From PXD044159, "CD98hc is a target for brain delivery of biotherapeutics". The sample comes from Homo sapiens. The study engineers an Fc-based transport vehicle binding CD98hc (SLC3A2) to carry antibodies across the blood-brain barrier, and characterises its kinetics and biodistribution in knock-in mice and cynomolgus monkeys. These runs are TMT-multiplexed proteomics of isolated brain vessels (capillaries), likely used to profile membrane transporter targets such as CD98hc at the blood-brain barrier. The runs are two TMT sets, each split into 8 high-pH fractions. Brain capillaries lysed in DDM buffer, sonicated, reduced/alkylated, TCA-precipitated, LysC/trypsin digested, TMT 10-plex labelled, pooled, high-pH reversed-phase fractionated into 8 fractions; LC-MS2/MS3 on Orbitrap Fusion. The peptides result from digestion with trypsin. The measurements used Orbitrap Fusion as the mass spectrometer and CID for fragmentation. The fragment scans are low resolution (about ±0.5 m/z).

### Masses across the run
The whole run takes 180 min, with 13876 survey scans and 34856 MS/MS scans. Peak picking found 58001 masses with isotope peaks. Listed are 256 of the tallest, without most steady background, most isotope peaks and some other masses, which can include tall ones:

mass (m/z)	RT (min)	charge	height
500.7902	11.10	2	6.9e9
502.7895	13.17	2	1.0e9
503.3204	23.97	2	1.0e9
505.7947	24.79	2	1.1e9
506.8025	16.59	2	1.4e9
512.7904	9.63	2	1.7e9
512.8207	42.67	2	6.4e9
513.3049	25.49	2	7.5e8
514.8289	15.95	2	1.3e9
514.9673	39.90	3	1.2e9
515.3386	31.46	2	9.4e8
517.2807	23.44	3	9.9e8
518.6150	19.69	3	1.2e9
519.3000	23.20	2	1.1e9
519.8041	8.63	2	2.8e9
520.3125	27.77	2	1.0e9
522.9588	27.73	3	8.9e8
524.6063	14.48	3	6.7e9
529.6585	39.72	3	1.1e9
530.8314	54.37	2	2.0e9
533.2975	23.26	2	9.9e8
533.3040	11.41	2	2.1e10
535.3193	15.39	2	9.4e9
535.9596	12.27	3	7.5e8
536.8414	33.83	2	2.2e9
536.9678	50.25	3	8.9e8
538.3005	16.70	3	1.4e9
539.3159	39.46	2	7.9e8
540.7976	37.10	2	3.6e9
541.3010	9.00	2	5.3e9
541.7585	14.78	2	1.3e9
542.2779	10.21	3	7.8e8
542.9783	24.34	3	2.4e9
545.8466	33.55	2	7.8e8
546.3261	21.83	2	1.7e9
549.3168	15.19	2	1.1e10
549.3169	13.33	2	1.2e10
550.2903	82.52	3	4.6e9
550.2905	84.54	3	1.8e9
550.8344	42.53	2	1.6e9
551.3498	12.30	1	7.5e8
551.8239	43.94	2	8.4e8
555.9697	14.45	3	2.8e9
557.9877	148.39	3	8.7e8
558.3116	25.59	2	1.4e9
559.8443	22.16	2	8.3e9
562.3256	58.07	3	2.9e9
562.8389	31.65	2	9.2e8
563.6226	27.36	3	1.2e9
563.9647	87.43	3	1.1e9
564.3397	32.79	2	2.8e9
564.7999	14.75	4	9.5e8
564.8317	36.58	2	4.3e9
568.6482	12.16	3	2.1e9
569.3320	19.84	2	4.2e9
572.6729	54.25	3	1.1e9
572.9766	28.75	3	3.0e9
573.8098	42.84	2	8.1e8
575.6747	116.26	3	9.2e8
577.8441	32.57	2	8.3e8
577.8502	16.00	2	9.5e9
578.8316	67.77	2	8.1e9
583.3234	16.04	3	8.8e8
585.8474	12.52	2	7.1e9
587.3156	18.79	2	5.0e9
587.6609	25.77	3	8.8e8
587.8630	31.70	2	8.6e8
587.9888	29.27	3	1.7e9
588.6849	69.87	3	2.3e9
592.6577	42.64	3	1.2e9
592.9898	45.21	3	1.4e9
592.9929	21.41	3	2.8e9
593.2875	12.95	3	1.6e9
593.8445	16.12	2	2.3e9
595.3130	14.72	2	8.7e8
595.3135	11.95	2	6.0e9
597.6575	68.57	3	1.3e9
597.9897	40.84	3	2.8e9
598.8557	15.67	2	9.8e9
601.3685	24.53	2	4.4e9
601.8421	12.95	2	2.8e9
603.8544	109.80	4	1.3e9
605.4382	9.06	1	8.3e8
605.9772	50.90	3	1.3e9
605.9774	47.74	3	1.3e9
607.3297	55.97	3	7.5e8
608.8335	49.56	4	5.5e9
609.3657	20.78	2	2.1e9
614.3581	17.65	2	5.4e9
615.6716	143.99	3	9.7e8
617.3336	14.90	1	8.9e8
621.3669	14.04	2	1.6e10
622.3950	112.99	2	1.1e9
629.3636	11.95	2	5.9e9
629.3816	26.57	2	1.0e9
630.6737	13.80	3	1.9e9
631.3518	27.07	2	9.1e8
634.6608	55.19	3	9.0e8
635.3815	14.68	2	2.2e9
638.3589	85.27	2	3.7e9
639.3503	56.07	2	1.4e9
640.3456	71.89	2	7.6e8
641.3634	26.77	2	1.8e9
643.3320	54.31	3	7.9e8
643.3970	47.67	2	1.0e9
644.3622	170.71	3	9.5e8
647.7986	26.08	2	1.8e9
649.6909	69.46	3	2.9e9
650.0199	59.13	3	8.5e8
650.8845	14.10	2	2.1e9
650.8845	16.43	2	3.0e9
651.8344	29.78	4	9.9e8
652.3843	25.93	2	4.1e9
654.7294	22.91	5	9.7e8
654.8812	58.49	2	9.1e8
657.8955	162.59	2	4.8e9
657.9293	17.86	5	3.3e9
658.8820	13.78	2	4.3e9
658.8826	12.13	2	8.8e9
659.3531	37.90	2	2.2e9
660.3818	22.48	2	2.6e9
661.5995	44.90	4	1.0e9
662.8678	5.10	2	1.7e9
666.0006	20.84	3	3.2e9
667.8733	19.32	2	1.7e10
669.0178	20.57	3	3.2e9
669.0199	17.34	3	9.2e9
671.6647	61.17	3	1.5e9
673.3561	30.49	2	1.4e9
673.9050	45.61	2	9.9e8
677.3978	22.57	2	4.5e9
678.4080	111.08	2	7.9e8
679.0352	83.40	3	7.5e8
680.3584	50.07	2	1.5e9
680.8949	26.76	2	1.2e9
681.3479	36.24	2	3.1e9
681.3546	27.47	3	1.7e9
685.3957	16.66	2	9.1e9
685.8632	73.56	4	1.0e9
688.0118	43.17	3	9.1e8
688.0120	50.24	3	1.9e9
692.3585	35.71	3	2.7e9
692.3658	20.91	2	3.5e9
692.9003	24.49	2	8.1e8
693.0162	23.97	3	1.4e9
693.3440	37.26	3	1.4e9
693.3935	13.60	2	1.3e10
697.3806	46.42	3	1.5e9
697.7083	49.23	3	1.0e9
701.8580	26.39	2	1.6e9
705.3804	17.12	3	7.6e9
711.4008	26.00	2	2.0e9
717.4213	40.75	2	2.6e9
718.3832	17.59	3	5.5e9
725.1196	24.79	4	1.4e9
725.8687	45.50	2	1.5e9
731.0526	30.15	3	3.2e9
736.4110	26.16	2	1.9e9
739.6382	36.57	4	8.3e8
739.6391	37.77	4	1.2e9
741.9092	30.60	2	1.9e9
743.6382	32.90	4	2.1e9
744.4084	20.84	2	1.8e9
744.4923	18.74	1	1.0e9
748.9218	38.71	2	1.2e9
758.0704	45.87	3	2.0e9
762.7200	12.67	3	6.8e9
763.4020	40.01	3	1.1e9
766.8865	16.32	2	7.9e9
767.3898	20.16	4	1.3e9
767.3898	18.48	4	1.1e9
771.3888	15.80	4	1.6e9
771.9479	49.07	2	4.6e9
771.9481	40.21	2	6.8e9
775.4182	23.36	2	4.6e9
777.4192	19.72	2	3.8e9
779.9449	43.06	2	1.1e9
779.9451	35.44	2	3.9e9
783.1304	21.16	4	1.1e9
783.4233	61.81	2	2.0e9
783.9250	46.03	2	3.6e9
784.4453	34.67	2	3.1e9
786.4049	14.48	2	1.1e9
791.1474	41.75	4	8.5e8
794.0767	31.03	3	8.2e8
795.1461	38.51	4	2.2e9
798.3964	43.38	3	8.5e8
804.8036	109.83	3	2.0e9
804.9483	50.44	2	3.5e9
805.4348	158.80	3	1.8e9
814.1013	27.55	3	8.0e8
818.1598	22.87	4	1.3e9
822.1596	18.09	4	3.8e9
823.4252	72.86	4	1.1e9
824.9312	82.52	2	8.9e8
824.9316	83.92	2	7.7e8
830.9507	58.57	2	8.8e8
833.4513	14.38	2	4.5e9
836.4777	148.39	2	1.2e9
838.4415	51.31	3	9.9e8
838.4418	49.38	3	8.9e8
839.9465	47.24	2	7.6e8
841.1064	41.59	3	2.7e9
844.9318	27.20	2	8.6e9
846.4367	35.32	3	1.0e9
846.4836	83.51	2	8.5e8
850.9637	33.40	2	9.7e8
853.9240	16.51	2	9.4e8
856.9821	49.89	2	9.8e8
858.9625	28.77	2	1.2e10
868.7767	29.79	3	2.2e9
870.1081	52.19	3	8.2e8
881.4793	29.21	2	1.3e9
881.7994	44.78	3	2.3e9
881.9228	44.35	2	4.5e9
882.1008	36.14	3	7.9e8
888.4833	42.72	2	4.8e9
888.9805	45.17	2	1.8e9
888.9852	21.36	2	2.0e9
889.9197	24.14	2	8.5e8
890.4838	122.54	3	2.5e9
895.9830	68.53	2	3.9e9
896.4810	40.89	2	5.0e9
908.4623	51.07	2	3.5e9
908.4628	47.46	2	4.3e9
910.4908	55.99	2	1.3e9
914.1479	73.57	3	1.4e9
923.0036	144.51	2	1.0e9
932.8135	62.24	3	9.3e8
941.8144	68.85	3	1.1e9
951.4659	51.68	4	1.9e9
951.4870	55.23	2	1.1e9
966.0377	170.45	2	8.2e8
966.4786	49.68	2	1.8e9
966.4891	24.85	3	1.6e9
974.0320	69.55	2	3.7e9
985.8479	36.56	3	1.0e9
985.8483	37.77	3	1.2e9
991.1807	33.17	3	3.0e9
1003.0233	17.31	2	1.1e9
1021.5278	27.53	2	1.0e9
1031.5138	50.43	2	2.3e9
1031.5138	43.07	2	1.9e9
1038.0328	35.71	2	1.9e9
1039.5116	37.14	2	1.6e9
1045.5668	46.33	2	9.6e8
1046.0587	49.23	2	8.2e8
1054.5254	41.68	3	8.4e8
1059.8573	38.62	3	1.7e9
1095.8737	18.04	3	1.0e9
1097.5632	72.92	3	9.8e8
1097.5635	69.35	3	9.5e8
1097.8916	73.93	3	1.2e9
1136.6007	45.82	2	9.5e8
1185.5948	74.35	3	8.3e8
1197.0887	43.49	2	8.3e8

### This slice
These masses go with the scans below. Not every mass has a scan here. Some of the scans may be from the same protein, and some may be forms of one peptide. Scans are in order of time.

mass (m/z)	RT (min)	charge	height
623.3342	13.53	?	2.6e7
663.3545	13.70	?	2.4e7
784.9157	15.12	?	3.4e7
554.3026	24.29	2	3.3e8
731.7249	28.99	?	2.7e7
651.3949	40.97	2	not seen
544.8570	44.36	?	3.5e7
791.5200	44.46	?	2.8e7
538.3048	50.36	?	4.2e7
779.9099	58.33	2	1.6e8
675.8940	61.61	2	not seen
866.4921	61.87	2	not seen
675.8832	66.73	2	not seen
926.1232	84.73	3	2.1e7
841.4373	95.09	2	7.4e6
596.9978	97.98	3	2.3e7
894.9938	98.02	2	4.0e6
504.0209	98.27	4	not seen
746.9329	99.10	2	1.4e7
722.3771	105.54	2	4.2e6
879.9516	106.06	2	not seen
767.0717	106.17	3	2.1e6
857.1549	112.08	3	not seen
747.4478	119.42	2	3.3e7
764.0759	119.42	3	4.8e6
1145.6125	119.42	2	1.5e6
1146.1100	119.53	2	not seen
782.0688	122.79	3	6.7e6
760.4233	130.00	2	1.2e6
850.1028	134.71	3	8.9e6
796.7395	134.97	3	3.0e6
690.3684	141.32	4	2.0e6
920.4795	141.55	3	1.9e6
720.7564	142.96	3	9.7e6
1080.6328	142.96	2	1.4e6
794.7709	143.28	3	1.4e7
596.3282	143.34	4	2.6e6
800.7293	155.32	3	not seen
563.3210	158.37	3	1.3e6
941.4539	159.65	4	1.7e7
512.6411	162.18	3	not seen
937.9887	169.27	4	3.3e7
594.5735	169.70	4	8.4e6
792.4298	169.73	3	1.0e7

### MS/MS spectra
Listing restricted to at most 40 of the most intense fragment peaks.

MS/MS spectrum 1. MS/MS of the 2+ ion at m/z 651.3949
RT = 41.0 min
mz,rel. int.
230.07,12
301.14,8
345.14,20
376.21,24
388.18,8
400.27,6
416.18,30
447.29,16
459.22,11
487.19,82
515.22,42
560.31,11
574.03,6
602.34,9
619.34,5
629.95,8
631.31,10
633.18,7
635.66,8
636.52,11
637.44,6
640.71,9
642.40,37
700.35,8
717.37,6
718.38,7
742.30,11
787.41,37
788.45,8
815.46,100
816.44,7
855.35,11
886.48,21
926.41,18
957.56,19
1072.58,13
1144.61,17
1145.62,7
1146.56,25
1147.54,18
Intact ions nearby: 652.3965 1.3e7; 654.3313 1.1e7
Annotated peaks:
- 376.21: y1
- 447.29: y2
- 560.31: y3
- 631.31: y4
- 718.38: y5
- 815.46: y6
- 886.48: y7
- 957.56: y8
- 345.14: b1
- 416.18: b2
- 487.19: b3
- 742.30: b6
- 855.35: b7
- 926.41: b8
- 700.35: y5-H2O
- 388.18: a2
- 459.22: a3
- 642.40: prec-H2O 2+
- 816.44: y6 M+1
Call: [TMT6plex]-DAAPSALAK[TMT6plex], probability 99%

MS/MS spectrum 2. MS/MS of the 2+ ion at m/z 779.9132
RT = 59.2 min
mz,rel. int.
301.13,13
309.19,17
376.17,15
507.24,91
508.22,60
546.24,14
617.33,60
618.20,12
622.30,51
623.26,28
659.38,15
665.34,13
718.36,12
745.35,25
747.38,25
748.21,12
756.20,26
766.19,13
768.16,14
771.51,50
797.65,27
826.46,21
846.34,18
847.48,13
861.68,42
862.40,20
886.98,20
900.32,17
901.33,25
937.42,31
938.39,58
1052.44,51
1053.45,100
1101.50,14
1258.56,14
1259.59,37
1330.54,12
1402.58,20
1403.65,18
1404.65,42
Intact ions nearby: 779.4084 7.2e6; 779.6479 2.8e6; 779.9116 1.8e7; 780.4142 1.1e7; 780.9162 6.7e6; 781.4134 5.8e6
Annotated peaks:
- 376.17: y1
- 507.24: y2
- 622.30: y3
- 900.32: y5
- 546.24: b3
- 659.38: b4
- 937.42: b6
- 1052.44: b7
Call: [TMT6plex]-TQSIYDDMK[TMT6plex], probability 99%

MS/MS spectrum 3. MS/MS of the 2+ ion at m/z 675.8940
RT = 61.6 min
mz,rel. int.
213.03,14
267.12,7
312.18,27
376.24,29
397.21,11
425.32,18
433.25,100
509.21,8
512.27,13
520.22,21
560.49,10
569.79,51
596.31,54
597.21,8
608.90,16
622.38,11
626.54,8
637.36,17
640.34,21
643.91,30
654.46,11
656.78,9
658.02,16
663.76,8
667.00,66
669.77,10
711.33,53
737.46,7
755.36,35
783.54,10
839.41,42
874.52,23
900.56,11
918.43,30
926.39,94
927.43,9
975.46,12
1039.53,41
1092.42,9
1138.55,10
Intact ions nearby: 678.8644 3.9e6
Annotated peaks:
- 376.24: y1
- 433.25: y2
- 596.31: y3
- 711.33: y4
- 839.41: y5
- 926.39: y6
- 1039.53: y7
- 520.22: y7 2+
- 1138.55: y8
- 569.79: y8 2+
- 626.54: y9 2+
- 213.03: b2
- 312.18: b3
- 425.32: b4
- 512.27: b5
- 640.34: b6
- 755.36: b7
- 918.43: b8
- 975.46: b9
- 622.38: b6-H2O
- 737.46: b7-H2O
- 397.21: a4
- 667.00: prec-H2O 2+
- 597.21: y3 M+1
- 927.43: y6 M+1
Call: VLVLSQDYGK[TMT6plex], probability 99%

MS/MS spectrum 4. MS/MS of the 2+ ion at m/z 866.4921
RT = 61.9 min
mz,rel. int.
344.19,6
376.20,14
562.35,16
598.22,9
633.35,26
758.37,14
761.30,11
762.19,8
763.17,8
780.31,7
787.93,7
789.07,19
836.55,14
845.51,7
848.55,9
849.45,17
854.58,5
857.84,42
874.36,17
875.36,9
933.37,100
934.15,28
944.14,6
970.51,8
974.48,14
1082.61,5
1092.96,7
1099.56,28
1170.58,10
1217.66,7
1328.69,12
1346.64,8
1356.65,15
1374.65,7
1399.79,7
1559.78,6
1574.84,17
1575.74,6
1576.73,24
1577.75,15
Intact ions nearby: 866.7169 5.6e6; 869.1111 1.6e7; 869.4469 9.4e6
Annotated peaks:
- 376.20: y1
- 562.35: y2
- 633.35: y3
- 974.48: y6
- 1217.66: y8
- 1346.64: y9
- 758.37: b4
- 970.51: b6
- 1099.56: b7
- 1170.58: b8
- 1356.65: b9
- 1082.61: b7-NH3
- 1328.69: y9-H2O or a9
- 857.84: prec-H2O 2+
Call: [TMT6plex]-RENEVLEAWK[TMT6plex], probability 99%

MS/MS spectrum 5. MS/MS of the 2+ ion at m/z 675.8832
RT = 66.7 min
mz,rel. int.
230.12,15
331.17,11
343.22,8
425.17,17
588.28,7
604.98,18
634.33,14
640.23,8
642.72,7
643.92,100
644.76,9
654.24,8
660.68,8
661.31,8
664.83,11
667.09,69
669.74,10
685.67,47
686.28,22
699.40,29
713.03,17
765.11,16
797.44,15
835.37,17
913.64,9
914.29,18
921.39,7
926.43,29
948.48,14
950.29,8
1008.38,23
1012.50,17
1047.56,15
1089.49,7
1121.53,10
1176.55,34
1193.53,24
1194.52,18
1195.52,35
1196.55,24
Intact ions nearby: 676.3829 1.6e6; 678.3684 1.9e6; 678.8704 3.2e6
Annotated peaks:
- 921.39: y7
- 1008.38: y8
- 343.22: b1
- 835.37: b5
- 948.48: b6
- 1047.56: b7
- 1176.55: b8
- 667.09: prec-H2O 2+
Call: [TMT6plex]-LSYNQLVER, probability 99%

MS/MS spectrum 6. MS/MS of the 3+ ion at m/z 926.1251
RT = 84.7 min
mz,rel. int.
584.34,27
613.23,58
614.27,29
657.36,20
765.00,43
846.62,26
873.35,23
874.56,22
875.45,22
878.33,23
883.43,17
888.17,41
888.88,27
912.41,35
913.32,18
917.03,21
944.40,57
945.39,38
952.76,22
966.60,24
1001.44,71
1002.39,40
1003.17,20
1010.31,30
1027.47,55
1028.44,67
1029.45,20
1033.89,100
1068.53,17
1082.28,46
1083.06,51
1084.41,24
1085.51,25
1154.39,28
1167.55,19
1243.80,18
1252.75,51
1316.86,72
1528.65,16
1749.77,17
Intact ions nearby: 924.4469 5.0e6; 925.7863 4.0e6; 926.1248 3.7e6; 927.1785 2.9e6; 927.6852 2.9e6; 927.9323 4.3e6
Annotated peaks: none made
Call: unidentified

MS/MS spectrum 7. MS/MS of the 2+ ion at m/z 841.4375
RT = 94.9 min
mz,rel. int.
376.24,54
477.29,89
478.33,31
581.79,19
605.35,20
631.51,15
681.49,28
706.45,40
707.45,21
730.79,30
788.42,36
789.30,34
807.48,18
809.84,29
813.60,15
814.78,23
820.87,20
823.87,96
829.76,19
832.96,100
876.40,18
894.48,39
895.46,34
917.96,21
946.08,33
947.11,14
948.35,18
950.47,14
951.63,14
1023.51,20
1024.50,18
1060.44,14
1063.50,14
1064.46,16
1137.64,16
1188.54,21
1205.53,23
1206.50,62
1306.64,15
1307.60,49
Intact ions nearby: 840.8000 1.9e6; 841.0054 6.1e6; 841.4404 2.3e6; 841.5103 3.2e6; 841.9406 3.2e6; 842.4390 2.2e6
Annotated peaks:
- 376.24: y1
- 477.29: y2
- 605.35: y3
- 706.45: y4
- 807.48: y5
- 894.48: y6
- 1023.51: y7
- 788.42: b6
- 1205.53: b10
- 1306.64: b11
- 876.40: y6-H2O
- 1188.54: b10-NH3
- 478.33: y2 M+1
- 707.45: y4 M+1
Call: MWEVLESTTQTK[TMT6plex], probability 99%

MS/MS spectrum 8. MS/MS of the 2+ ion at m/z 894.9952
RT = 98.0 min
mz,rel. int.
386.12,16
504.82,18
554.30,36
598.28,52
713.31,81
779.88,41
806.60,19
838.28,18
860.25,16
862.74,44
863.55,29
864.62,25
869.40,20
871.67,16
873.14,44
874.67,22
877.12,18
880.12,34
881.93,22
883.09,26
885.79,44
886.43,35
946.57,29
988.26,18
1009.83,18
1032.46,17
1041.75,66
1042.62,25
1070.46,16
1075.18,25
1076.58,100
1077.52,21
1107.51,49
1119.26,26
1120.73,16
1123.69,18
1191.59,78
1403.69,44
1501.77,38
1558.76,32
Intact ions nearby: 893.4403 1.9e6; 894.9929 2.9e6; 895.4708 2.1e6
Annotated peaks:
- 1076.58: y9
- 1191.59: y10
- 1403.69: y12
- 386.12: b1
- 598.28: b3
- 713.31: b4
- 1032.46: b7
- 1501.77: b11
- 885.79: prec-H2O 2+
- 1077.52: y9 M+1
Call: [TMT6plex]-RPDDTAFQIVELR, probability 99%

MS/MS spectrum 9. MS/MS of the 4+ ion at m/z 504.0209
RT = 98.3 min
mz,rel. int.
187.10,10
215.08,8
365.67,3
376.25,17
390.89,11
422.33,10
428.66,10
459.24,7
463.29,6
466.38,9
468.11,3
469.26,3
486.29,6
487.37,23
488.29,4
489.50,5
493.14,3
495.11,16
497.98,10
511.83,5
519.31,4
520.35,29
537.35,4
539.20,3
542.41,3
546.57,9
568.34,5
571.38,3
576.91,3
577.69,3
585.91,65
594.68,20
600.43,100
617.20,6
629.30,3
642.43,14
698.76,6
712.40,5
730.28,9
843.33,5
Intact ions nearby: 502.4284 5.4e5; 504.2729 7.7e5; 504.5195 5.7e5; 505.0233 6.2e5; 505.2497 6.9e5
Annotated peaks:
- 376.25: y1
- 489.50: y2
- 546.57: y3
- 463.29: y6 2+
- 520.35: y7 2+
- 585.91: y8 2+
- 390.89: y8 3+
- 642.43: y9 2+
- 428.66: y9 3+
- 466.38: y10 3+
- 600.43: y14 3+
- 215.08: b2
- 617.20: b6
- 730.28: b7
- 843.33: b8
- 422.33: b8 2+
- 712.40: b7-H2O
- 187.10: a2
Call: DVSSVELLMNNHQGIK[TMT6plex], probability 99%

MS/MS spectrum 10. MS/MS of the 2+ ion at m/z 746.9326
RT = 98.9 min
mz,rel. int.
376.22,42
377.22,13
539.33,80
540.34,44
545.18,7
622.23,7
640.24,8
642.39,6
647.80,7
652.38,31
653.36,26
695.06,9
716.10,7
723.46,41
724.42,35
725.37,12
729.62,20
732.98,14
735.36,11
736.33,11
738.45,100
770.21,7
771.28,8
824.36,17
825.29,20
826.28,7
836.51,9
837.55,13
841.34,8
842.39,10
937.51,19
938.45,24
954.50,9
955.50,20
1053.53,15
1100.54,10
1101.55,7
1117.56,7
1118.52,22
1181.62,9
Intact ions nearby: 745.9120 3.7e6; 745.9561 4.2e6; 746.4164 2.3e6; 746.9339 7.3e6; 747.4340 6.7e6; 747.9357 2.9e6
Annotated peaks:
- 376.22: y1
- 539.33: y2
- 652.38: y3
- 723.46: y4
- 836.51: y5
- 937.51: y6
- 647.80: y9 2+
- 841.34: b8
- 954.50: b9
- 1117.56: b10
- 640.24: b6-NH3
- 824.36: b8-NH3
- 1100.54: b10-NH3
- 377.22: y1 M+1
- 1101.55: b10-NH3 M+1
Call: QALQDTLALYK[TMT6plex], probability 99%

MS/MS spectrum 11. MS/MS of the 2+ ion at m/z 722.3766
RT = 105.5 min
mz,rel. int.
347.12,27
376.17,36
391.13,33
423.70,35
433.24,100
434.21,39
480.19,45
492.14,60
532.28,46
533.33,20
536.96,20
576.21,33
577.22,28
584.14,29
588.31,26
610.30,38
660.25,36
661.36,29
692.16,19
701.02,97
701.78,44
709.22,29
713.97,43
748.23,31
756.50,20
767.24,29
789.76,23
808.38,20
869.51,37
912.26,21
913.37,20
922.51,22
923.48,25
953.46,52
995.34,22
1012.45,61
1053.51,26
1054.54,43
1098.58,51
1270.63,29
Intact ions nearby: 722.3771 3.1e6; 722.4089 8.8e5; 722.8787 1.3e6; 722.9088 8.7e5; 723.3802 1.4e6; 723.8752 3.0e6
Annotated peaks:
- 376.17: y1
- 433.24: y2
- 532.28: y3
- 660.25: y4
- 922.51: y6
- 1053.51: y7
- 391.13: b3
- 912.26: b7
- 767.24: b6-NH3
- 434.21: y2 M+1
- 533.33: y3 M+1
Call: NYIMDFQVGK[TMT6plex], probability 99%

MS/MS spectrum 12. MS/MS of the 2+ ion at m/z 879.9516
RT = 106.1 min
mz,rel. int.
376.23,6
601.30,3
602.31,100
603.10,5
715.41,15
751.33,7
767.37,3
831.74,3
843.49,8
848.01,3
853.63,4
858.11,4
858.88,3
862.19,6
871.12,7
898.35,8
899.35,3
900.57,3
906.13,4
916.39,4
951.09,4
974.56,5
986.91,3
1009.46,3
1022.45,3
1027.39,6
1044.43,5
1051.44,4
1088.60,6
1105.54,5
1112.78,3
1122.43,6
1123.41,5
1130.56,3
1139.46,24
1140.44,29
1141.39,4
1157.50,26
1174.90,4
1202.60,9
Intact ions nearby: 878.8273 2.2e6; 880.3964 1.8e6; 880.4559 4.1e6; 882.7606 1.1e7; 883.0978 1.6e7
Annotated peaks:
- 376.23: y1
- 602.31: y3
- 715.41: y4
- 843.49: y5
- 974.56: y6
- 1088.60: y7
- 1202.60: y8
- 751.33: y10 2+
- 916.39: b7
- 1044.43: b8
- 1157.50: b9
- 767.37: b6-H2O
- 898.35: b7-H2O
- 1027.39: b8-NH3
- 1139.46: b9-H2O
- 1140.44: b9-NH3
- 871.12: prec-H2O 2+
- 1141.39: b9-NH3 M+1
Call: EQWLNNMQIPEK[TMT6plex], probability 99%

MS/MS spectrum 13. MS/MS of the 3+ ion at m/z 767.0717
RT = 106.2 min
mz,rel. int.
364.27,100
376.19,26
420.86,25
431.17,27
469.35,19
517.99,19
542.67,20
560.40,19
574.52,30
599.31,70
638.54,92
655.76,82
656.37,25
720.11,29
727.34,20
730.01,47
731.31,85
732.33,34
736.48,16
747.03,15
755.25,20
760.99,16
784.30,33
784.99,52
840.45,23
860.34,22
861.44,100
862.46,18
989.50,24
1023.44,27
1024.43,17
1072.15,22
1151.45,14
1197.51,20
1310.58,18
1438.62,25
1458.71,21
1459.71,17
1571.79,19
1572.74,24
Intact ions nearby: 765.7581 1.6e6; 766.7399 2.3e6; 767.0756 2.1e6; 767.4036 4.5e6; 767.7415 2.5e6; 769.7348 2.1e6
Annotated peaks:
- 731.31: y6
- 860.34: y7
- 431.17: y7 2+
- 1023.44: y8
- 1151.45: y9
- 1458.71: y12
- 730.01: y12 2+
- 1571.79: y13
- 727.34: b4
- 364.27: b4 2+
- 840.45: b5
- 420.86: b5 2+
- 469.35: b6 2+
- 517.99: b7 2+
- 574.52: b8 2+
- 638.54: b9 2+
- 1438.62: b10
- 720.11: b10 2+
- 784.30: b11 2+
- 760.99: prec-H2O 3+
- 732.33: y6 M+1
- 1024.43: y8 M+1
- 1459.71: y12 M+1
Call: [TMT6plex]-ERPDLPPIQYEPVLC[Carbamidomethyl]SR picked at isotope +1, probability 80%; or [TMT6plex]-ERPDLPPIQ[Deamidated]YEPVLC[Carbamidomethyl]SR, probability 5%; or other, probability 15%
Deamidation and a 13C precursor both add about 1 Da.

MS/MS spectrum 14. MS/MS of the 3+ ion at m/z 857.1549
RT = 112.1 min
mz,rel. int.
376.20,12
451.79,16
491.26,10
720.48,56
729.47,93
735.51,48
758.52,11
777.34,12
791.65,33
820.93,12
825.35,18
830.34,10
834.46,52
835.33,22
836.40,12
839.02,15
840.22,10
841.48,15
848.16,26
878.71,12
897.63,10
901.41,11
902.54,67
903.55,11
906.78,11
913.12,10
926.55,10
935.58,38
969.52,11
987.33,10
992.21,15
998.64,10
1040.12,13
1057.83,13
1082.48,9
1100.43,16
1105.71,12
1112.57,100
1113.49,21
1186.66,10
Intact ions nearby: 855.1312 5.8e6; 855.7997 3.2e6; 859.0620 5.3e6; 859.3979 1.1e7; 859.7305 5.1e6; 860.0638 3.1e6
Annotated peaks:
- 376.20: y1
- 491.26: y2
- 902.54: y6
- 451.79: y6 2+
- 1112.57: y8
- 735.51: y9 2+
- 791.65: y10 2+
- 906.78: y12 2+
- 935.58: y13 2+
- 992.21: y14 2+
- 987.33: b9
- 1100.43: b10
- 729.47: b11 2+
- 834.46: b13 2+
- 1040.12: b17 2+
- 1082.48: b10-H2O
- 720.48: b11-H2O 2+
- 830.34: a8
- 926.55: b15 2+ or y13-H2O 2+
- 903.55: y6 M+1
- 1113.49: y8 M+1
Call: SIEEQLGTEIK[TMT6plex]PIPSNIDK[TMT6plex], probability 99%

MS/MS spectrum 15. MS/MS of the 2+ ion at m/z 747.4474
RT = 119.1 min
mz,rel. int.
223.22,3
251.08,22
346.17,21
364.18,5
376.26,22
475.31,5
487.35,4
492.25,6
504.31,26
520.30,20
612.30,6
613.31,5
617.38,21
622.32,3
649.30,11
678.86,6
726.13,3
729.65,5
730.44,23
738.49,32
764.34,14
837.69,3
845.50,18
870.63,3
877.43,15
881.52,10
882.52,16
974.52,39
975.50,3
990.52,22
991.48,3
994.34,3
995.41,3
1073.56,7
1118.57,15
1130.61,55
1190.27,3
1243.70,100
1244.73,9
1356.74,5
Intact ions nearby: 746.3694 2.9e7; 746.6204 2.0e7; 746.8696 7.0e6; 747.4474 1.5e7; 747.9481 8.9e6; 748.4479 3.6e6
Annotated peaks:
- 376.26: y1
- 504.31: y2
- 617.38: y3
- 730.44: y4
- 845.50: y5
- 974.52: y6
- 1073.56: y7
- 1130.61: y8
- 1243.70: y9
- 622.32: y9 2+
- 1356.74: y10
- 678.86: y10 2+
- 251.08: b2
- 364.18: b3
- 520.30: b5
- 649.30: b6
- 764.34: b7
- 877.43: b8
- 990.52: b9
- 1118.57: b10
- 487.35: y2-NH3
- 346.17: b3-H2O
- 223.22: a2
- 492.25: a5
- 738.49: prec-H2O 2+
- 975.50: y6 M+1
- 991.48: b9 M+1
- 1244.73: y9 M+1
Call: HLLGVEDLLQK[TMT6plex], probability 99%

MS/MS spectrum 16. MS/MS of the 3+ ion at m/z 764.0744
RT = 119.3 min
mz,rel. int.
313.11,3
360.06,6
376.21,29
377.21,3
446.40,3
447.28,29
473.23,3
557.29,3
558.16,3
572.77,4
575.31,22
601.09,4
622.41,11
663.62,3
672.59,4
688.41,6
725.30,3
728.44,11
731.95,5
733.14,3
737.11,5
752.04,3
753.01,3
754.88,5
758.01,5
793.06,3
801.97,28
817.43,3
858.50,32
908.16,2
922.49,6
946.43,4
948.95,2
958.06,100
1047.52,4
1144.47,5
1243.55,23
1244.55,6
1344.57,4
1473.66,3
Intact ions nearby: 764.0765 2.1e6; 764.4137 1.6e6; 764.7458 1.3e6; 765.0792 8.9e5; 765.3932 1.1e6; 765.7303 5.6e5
Annotated peaks:
- 376.21: y1
- 447.28: y2
- 575.31: y3
- 688.41: y4
- 817.43: y5
- 946.43: y6
- 1047.52: y7
- 1144.47: b9
- 572.77: b9 2+
- 1243.55: b10
- 622.41: b10 2+
- 1344.57: b11
- 1473.66: b12
- 801.97: b13 2+
- 858.50: b14 2+
- 922.49: b15 2+
- 958.06: b16 2+
- 728.44: b12-H2O 2+
- 948.95: b16-H2O 2+
- 758.01: prec-H2O 3+
- 377.21: y1 M+1
- 1244.55: b10 M+1
Call: [TMT6plex]-AGINQNMDAVTEELQAK[TMT6plex], probability 99%

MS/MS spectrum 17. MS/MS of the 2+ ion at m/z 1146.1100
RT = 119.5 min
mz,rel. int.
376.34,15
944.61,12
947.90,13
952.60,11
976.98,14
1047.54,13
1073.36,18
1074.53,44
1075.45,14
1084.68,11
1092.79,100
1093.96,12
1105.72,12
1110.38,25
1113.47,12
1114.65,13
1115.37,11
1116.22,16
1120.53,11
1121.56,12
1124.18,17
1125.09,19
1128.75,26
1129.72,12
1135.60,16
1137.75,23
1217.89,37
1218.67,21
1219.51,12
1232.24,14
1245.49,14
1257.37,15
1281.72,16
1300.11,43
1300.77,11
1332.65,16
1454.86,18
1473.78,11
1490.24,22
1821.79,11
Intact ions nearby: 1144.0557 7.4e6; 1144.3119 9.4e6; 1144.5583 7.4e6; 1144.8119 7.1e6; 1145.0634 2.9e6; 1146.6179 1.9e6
Annotated peaks:
- 376.34: y1
- 1047.54: y7
- 1217.89: y9
- 1332.65: y10
- 1073.36: b8
- 1473.78: b12
- 1128.75: y8-H2O
- 1129.72: y8-H2O M+1
Call: [TMT6plex]-AGINQNMDAVTEELQAK[TMT6plex] picked at isotope +1, probability 80%; or other, probability 20%

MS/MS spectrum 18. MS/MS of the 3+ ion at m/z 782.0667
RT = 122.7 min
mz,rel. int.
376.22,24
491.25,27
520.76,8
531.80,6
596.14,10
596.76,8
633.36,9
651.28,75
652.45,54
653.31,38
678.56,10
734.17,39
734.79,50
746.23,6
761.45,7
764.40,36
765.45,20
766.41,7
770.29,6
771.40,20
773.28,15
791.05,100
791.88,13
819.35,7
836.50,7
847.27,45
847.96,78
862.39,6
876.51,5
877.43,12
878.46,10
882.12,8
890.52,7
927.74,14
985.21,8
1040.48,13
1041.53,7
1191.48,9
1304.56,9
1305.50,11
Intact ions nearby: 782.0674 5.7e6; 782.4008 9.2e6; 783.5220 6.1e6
Annotated peaks:
- 376.22: y1
- 491.25: y2
- 651.28: y3
- 764.40: y4
- 877.43: y5
- 1040.48: y6
- 520.76: y6 2+
- 819.35: b6
- 876.51: b7
- 531.80: b9 2+
- 1191.48: b10
- 596.14: b10 2+
- 1304.56: b11
- 734.17: b12 2+
- 791.05: b13 2+
- 847.27: b14 2+
- 927.74: b15 2+
- 985.21: b16 2+
- 765.45: y4 M+1
- 1041.53: y6 M+1
Call: [TMT6plex]-TAGC[Carbamidomethyl]VTGGEEIYLLC[Carbamidomethyl]DK[TMT6plex], probability 99%

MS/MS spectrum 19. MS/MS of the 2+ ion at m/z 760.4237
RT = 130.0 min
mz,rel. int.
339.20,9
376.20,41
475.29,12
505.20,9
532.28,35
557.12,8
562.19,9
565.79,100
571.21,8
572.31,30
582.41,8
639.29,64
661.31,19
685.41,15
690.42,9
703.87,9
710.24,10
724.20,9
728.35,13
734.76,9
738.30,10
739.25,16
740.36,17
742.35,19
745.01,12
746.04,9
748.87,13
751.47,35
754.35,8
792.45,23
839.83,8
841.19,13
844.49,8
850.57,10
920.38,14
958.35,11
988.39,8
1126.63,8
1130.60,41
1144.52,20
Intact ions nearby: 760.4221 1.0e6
Annotated peaks:
- 376.20: y1
- 475.29: y2
- 532.28: y3
- 661.31: y4
- 792.45: y5
- 920.38: y6
- 1130.60: y8
- 565.79: y8 2+
- 639.29: y9 2+
- 728.35: b6
- 988.39: b8
- 1144.52: b10
- 572.31: a5
- 751.47: prec-H2O 2+
Call: ELFPIQMEGVK[TMT6plex], probability 99%

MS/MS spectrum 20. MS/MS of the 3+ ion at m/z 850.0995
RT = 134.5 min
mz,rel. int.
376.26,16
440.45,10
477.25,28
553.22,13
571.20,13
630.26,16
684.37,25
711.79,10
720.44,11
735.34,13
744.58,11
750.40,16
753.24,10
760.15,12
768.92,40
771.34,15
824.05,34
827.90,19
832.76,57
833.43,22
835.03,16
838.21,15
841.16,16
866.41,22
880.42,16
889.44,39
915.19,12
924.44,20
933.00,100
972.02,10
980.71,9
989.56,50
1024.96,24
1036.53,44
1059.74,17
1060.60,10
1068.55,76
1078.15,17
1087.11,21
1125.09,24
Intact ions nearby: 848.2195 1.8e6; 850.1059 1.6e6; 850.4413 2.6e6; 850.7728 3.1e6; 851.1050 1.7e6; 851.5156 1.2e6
Annotated peaks:
- 376.26: y1
- 477.25: y2
- 720.44: y4
- 880.42: y5
- 630.26: y8 2+
- 711.79: y9 2+
- 768.92: y10 2+
- 832.76: y11 2+
- 889.44: y12 2+
- 933.00: y13 2+
- 989.56: y14 2+
- 1024.96: y15 2+
- 1068.55: y16 2+
- 1125.09: y17 2+
- 571.20: b6
- 684.37: b7
- 771.34: b8
- 835.03: b15 2+
- 915.19: b16 2+
- 972.02: b17 2+
- 1036.53: b18 2+
- 1087.11: b19 2+
- 824.05: y11-H2O 2+
- 553.22: b6-H2O
- 866.41: b9-H2O
- 1078.15: b19-H2O 2+
Call: DALLSALSIQNYHLEC[Carbamidomethyl]NETK[TMT6plex], probability 99%

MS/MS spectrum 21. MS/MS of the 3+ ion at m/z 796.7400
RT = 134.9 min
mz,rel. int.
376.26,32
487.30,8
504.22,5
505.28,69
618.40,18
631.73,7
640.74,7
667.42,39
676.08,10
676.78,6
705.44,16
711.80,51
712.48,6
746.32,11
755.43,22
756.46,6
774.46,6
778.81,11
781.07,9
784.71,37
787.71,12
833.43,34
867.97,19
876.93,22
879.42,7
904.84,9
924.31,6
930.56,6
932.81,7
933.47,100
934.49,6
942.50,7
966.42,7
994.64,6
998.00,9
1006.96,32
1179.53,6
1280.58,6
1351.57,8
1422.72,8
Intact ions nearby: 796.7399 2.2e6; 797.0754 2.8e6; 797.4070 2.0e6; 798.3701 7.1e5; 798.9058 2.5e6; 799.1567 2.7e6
Annotated peaks:
- 376.26: y1
- 505.28: y2
- 618.40: y3
- 705.44: y4
- 879.42: y6
- 1179.53: b8
- 1280.58: b9
- 1351.57: b10
- 676.08: b10 2+
- 1422.72: b11
- 711.80: b11 2+
- 755.43: b12 2+
- 942.50: b16 2+
- 1006.96: b17 2+
- 487.30: y2-H2O
- 774.46: y5-H2O
- 667.42: b10-H2O 2+
- 746.32: b12-H2O 2+
- 833.43: b14-H2O 2+
- 876.93: b15-H2O 2+
- 933.47: b16-H2O 2+
- 998.00: b17-H2O 2+
Call: [TMT6plex]-LDFENEMATAASSSSLEK[TMT6plex], probability 99%

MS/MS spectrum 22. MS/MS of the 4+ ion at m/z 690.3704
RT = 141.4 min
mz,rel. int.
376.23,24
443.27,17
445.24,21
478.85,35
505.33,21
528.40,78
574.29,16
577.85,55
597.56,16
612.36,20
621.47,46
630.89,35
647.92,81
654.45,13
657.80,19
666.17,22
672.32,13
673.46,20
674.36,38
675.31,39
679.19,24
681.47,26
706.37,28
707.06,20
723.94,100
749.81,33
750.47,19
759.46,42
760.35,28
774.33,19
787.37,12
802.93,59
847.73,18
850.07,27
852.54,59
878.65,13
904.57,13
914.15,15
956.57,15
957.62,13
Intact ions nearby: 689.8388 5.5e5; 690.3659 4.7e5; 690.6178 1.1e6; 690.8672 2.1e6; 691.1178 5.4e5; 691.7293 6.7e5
Annotated peaks:
- 445.24: y4
- 574.29: y5
- 675.31: y6
- 630.89: y13 2+
- 674.36: y14 2+
- 723.94: y15 2+
- 759.46: y16 2+
- 802.93: y17 2+
- 852.54: y18 2+
- 956.57: b7
- 749.81: b13 2+
- 850.07: b15 2+
- 878.65: b16 2+
- 914.15: b17 2+
- 443.27: a2 or b6 2+
Call: [TMT6plex]-QLPTSEAVVSAVSEAGASGITEAQAR, probability 90%

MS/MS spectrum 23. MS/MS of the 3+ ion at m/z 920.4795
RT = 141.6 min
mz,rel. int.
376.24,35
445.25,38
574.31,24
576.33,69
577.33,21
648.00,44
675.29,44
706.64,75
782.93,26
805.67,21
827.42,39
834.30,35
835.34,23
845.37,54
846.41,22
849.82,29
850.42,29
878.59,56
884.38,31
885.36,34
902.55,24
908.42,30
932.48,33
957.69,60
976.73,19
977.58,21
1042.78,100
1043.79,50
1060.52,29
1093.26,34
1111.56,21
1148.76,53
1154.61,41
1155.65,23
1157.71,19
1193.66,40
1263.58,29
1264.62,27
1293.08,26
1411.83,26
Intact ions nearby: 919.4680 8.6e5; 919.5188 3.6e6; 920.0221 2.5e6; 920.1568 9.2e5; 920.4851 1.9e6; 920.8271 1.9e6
Relative to scan 22, this peptide measures about 0.96 Da heavier. The peaks in common include that scan's b15 2+, y4, y5 and y6.
Annotated peaks:
- 445.25: y4
- 574.31: y5
- 675.29: y6
- 845.37: y8
- 932.48: y9
- 1060.52: y11
- 850.42: b15 2+
- 1193.66: b23 2+
- 1293.08: b25 2+
- 977.58: b19-H2O 2+
- 957.69: b18 2+ or b7
- 846.41: y8 M+1
Call: [TMT6plex]-Q[Deamidated]LPTSEAVVSAVSEAGASGITEAQAR, probability 60%; or [TMT6plex]-QLPTSEAVVSAVSEAGASGITEAQAR picked at isotope +1, probability 20%; or other, probability 20%
Deamidation and a 13C precursor both add about 1 Da.

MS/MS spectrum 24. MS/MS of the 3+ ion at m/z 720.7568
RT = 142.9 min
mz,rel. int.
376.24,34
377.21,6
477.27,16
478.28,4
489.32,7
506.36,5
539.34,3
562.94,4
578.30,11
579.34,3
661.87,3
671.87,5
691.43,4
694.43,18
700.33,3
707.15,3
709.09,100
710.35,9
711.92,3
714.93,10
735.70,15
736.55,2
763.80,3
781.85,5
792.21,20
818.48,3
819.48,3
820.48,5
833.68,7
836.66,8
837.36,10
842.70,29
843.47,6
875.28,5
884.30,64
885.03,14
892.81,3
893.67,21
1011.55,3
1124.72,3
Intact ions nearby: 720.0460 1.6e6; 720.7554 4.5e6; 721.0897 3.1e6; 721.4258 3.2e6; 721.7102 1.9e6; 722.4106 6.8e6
Annotated peaks:
- 376.24: y1
- 477.27: y2
- 578.30: y3
- 691.43: y4
- 820.48: y5
- 1011.55: b7
- 506.36: b7 2+
- 1124.72: b8
- 562.94: b8 2+
- 735.70: b11 2+
- 792.21: b12 2+
- 842.70: b13 2+
- 661.87: b10-H2O 2+
- 884.30: b14-H2O 2+
- 714.93: prec-H2O 3+
- 377.21: y1 M+1
- 478.28: y2 M+1
- 579.34: y3 M+1
Call: [TMT6plex]-AILEQQVLSEELTTK[TMT6plex], probability 90%

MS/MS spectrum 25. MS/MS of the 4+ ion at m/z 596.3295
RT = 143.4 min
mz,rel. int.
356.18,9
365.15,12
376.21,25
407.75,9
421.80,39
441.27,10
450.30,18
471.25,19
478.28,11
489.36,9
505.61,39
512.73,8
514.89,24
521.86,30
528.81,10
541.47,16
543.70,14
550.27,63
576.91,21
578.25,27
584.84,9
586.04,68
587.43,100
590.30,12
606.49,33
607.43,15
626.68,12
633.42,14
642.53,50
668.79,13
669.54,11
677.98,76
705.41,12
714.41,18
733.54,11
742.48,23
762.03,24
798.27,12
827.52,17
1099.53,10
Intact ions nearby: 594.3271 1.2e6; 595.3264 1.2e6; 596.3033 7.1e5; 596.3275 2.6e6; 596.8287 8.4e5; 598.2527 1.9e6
Annotated peaks:
- 376.21: y1
- 421.80: y5 2+
- 478.28: y6 2+
- 521.86: y7 2+
- 586.04: y8 2+
- 642.53: y9 2+
- 677.98: y10 2+
- 742.48: y11 2+
- 471.25: b3
- 798.27: b6
- 1099.53: b9
- 550.27: b9 2+
- 606.49: b10 2+
- 714.41: b12 2+
- 827.52: b14 2+
- 733.54: y11-H2O 2+
- 541.47: b9-H2O 2+
- 705.41: b12-H2O 2+
- 762.03: b13-H2O 2+
Call: [TMT6plex]-GALPDDTEALQSLIDTHK[TMT6plex], probability 99%

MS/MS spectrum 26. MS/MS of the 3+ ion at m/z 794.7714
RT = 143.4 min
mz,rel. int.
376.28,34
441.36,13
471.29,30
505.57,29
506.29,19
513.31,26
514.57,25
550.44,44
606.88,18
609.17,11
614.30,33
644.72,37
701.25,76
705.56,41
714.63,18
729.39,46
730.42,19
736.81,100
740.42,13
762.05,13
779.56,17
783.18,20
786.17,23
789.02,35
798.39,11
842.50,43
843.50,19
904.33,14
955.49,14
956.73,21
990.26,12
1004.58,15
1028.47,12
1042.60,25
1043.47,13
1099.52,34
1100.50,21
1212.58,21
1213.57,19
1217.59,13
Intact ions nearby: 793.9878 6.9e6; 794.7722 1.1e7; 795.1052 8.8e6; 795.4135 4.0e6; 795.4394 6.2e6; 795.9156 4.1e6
Same neutral mass as scan 25, at another charge and at about the same time. Shared peaks include that scan's b3, b6, b9, b9 2+, b10 2+, b12 2+ and y1.
Annotated peaks:
- 376.28: y1
- 513.31: y2
- 614.30: y3
- 729.39: y4
- 842.50: y5
- 955.49: y6
- 1042.60: y7
- 956.73: y15 2+
- 471.29: b3
- 798.39: b6
- 1028.47: b8
- 1099.52: b9
- 550.44: b9 2+
- 1212.58: b10
- 606.88: b10 2+
- 714.63: b12 2+
- 705.56: b12-H2O 2+
- 762.05: b13-H2O 2+
- 789.02: prec-H2O 3+
- 730.42: y4 M+1
- 843.50: y5 M+1
- 1043.47: y7 M+1
- 1100.50: b9 M+1
- 1213.57: b10 M+1
Call: [TMT6plex]-GALPDDTEALQSLIDTHK[TMT6plex], probability 99%

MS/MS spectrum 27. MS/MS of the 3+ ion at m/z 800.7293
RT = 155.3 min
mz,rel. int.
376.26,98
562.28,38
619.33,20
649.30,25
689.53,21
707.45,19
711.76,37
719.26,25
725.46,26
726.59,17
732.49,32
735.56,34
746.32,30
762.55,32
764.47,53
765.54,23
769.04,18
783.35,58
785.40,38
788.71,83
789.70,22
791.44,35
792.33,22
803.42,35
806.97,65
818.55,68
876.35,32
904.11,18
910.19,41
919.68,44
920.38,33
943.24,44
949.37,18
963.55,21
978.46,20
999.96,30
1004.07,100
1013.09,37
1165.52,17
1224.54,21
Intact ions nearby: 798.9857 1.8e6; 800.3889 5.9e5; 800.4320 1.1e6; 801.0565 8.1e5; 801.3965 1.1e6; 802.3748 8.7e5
Annotated peaks:
- 376.26: y1
- 562.28: y2
- 649.30: y3
- 764.47: y4
- 978.46: y6
- 719.26: y10 2+
- 619.33: b3
- 732.49: b4
- 803.42: b5
- 963.55: b6
- 1165.52: b8
- 711.76: b10 2+
- 876.35: b13 2+
- 920.38: b14 2+
- 1013.09: b15 2+
- 785.40: b5-H2O
- 765.54: y4 M+1
Call: [TMT6plex]-FLELAC[Carbamidomethyl]DSQEDVDSWK[TMT6plex], probability 99%

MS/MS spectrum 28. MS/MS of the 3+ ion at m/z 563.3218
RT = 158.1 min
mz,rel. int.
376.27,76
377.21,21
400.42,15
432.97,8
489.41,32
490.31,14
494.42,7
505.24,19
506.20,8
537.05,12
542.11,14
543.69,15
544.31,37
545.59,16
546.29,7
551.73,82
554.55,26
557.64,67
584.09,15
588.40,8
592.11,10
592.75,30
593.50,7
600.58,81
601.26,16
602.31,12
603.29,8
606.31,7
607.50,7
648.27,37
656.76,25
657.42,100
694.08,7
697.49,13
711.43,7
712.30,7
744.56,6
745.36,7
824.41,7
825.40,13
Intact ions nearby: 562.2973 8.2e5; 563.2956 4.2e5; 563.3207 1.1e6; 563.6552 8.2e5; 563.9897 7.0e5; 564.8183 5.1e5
Annotated peaks:
- 376.27: y1
- 505.24: y2
- 606.31: y3
- 432.97: y5 2+
- 489.41: y6 2+
- 711.43: b6
- 824.41: b7
- 542.11: b9 2+
- 592.75: b10 2+
- 656.76: b11 2+
- 588.40: y3-H2O
- 537.05: y7-H2O 2+
- 557.64: prec-H2O 3+
- 377.21: y1 M+1
- 506.20: y2 M+1
Call: QLWGLLIEETEK[TMT6plex], probability 99%

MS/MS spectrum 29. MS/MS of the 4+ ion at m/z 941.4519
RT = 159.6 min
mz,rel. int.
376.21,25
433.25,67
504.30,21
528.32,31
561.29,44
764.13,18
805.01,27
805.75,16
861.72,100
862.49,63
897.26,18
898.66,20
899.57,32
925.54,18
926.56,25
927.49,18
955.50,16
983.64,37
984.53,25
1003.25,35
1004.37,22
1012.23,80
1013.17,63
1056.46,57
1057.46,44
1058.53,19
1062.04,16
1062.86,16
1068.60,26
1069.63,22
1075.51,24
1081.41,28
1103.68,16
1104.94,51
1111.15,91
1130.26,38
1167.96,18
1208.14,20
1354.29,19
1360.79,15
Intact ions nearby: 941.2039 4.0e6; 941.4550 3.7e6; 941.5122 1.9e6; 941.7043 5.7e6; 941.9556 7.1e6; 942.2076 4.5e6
Annotated peaks: none made
Call: no reliable match

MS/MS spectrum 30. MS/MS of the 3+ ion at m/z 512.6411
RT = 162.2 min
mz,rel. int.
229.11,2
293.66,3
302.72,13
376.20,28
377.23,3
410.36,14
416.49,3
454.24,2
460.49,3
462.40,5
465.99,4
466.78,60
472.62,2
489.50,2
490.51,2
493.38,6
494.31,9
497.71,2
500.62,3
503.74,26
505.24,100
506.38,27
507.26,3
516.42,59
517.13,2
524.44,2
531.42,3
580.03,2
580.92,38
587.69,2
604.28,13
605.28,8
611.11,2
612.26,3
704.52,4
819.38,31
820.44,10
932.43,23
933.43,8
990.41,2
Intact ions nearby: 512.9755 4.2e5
Annotated peaks:
- 376.20: y1
- 505.24: y2
- 604.28: y3
- 302.72: y3 2+
- 819.38: b5
- 410.36: b5 2+
- 932.43: b6
- 516.42: b7 2+
- 580.92: b8 2+
- 466.78: b6 2+ or y6 2+
- 377.23: y1 M+1
- 506.38: y2 M+1
- 820.44: b5 M+1
- 933.43: b6 M+1
Call: [TMT6plex]-DLFVDLVEK[TMT6plex], probability 99%

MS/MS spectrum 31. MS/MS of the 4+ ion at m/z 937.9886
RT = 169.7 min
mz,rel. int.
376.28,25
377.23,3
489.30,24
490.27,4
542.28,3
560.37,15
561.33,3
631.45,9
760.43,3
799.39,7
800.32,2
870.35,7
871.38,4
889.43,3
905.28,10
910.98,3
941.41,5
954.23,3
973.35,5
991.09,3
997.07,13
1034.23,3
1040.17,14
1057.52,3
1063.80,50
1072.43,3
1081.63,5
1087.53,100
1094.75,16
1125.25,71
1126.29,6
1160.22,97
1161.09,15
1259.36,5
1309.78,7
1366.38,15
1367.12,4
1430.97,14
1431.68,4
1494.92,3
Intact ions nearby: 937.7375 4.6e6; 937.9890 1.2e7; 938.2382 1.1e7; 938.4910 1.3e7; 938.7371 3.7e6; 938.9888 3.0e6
Annotated peaks:
- 376.28: y1
- 489.30: y2
- 560.37: y3
- 631.45: y4
- 760.43: y5
- 889.43: b6
- 1094.75: b17 2+
- 1160.22: b18 2+
- 1259.36: b20 2+
- 1309.78: b21 2+
- 1366.38: b22 2+
- 1430.97: b23 2+
- 1494.92: b25 2+
- 542.28: y3-H2O
- 991.09: y17-H2O 2+
- 377.23: y1 M+1
- 490.27: y2 M+1
- 561.33: y3 M+1
Call: [TMT6plex]-QAEAFLNNQEYVLAHTEMPTTLEGAEAAIK[TMT6plex] picked at isotope +1, probability 90%

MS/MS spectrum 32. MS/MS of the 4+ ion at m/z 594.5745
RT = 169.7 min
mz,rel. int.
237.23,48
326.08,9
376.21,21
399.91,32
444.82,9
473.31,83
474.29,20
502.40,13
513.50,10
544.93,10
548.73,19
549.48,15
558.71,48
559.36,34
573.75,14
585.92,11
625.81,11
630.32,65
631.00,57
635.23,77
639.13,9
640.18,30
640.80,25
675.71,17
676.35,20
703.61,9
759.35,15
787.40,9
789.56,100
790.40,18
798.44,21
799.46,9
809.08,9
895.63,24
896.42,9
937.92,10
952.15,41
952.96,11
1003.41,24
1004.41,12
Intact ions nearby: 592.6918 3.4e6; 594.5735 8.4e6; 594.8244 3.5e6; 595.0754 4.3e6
Annotated peaks:
- 376.21: y1
- 473.31: y2
- 237.23: y2 2+
- 798.44: y5
- 399.91: y5 2+
- 513.50: y7 2+
- 548.73: y8 2+
- 630.32: y9 2+
- 809.08: y12 2+
- 759.35: b5
- 444.82: b6 2+
- 1003.41: b7
- 558.71: b8 2+
- 640.18: b9 2+
- 675.71: b10 2+
- 789.56: b12 2+
- 895.63: b14 2+
- 952.15: b15 2+
- 474.29: y2 M+1
- 799.46: y5 M+1
- 1004.41: b7 M+1
Call: [TMT6plex]-AEESIEDIYANIPDLPK[TMT6plex], probability 99%

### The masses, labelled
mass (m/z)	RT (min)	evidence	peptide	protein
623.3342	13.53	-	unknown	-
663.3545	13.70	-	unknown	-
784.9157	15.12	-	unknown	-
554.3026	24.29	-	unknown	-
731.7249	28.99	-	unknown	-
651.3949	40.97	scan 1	[TMT6plex]-DAAPSALAK[TMT6plex]	CPNE6
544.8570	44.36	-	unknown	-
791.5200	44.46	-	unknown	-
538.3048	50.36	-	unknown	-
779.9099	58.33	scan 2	[TMT6plex]-TQSIYDDMK[TMT6plex]	SLC1A2
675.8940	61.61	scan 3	VLVLSQDYGK[TMT6plex]	SPTBN1
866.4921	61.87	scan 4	[TMT6plex]-RENEVLEAWK[TMT6plex]	SPTBN1
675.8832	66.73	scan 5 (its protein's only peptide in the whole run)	[TMT6plex]-LSYNQLVER	MINDY1 (rests on one peptide)
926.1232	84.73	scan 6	unknown	-
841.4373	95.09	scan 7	MWEVLESTTQTK[TMT6plex]	SPTBN1
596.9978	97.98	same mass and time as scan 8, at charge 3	[TMT6plex]-RPDDTAFQIVELR	SUN1
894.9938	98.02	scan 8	[TMT6plex]-RPDDTAFQIVELR	SUN1
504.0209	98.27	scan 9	DVSSVELLMNNHQGIK[TMT6plex]	SPTBN1
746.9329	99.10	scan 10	QALQDTLALYK[TMT6plex]	SPTBN1
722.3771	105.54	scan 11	NYIMDFQVGK[TMT6plex]	RBP1
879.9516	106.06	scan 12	EQWLNNMQIPEK[TMT6plex]	SPTBN1
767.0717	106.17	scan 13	[TMT6plex]-ERPDLPPIQYEPVLC[Carbamidomethyl]SR picked at isotope +1 (uncertain)	SEC23A
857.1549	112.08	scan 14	SIEEQLGTEIK[TMT6plex]PIPSNIDK[TMT6plex]	DDX6
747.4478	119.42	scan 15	HLLGVEDLLQK[TMT6plex]	SPTBN1
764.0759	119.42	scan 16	[TMT6plex]-AGINQNMDAVTEELQAK[TMT6plex]	MACF1
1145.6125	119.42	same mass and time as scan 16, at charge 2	[TMT6plex]-AGINQNMDAVTEELQAK[TMT6plex]	MACF1
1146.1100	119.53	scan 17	[TMT6plex]-AGINQNMDAVTEELQAK[TMT6plex] picked at isotope +1 (uncertain)	MACF1, if the peptide is right
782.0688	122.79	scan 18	[TMT6plex]-TAGC[Carbamidomethyl]VTGGEEIYLLC[Carbamidomethyl]DK[TMT6plex]	NFKB1
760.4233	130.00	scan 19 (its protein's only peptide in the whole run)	ELFPIQMEGVK[TMT6plex]	TOMM40 (rests on one peptide)
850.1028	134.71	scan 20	DALLSALSIQNYHLEC[Carbamidomethyl]NETK[TMT6plex]	SPTBN1
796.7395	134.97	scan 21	[TMT6plex]-LDFENEMATAASSSSLEK[TMT6plex]	ACTA2 (or a close relative)
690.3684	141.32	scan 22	[TMT6plex]-QLPTSEAVVSAVSEAGASGITEAQAR	SUN1
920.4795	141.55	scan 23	[TMT6plex]-Q[Deamidated]LPTSEAVVSAVSEAGASGITEAQAR (uncertain)	SUN1, if the peptide is right
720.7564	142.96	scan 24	[TMT6plex]-AILEQQVLSEELTTK[TMT6plex]	MACF1
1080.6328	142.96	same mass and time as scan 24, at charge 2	[TMT6plex]-AILEQQVLSEELTTK[TMT6plex]	MACF1
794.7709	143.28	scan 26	[TMT6plex]-GALPDDTEALQSLIDTHK[TMT6plex]	MACF1
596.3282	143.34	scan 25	[TMT6plex]-GALPDDTEALQSLIDTHK[TMT6plex]	MACF1
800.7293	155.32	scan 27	[TMT6plex]-FLELAC[Carbamidomethyl]DSQEDVDSWK[TMT6plex]	DNM3
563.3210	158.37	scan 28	QLWGLLIEETEK[TMT6plex]	SPTBN1
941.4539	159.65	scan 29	unknown	-
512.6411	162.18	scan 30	[TMT6plex]-DLFVDLVEK[TMT6plex]	FIBP
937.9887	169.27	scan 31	[TMT6plex]-QAEAFLNNQEYVLAHTEMPTTLEGAEAAIK[TMT6plex] picked at isotope +1	SPTBN1
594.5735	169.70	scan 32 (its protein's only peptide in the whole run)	[TMT6plex]-AEESIEDIYANIPDLPK[TMT6plex]	PALMD (rests on one peptide)
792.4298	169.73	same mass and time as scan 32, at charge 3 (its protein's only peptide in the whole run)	[TMT6plex]-AEESIEDIYANIPDLPK[TMT6plex]	PALMD (rests on one peptide)

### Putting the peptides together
- Scans 3, 4, 7, 9, 10, 12, 15, 20, 28 and 31: 10 peptides of Spectrin beta chain, non-erythrocytic 1 (SPTBN1, Q01082). These scans cover residues 549-569, 843-853, 869-880, 949-968, 1180-1209, 1361-1372, 1572-1583, 1885-1894 and 1942-1957 of its 2364 residues.
- Scans 8 and 22: 2 peptides of SUN domain-containing protein 1 (SUN1, O94901). These scans cover residues 571-596 and 749-761 of its 785 residues. Scan 23 may belong here too.
- Scans 16, 24, 25 and 26: 3 peptides of Microtubule-actin cross-linking factor 1, isoforms 1/2/3/4/5 (MACF1, Q9UPN3). These scans cover residues 1463-1477, 4990-5006 and 6796-6813 of its 7388 residues. Scan 17 may belong here too.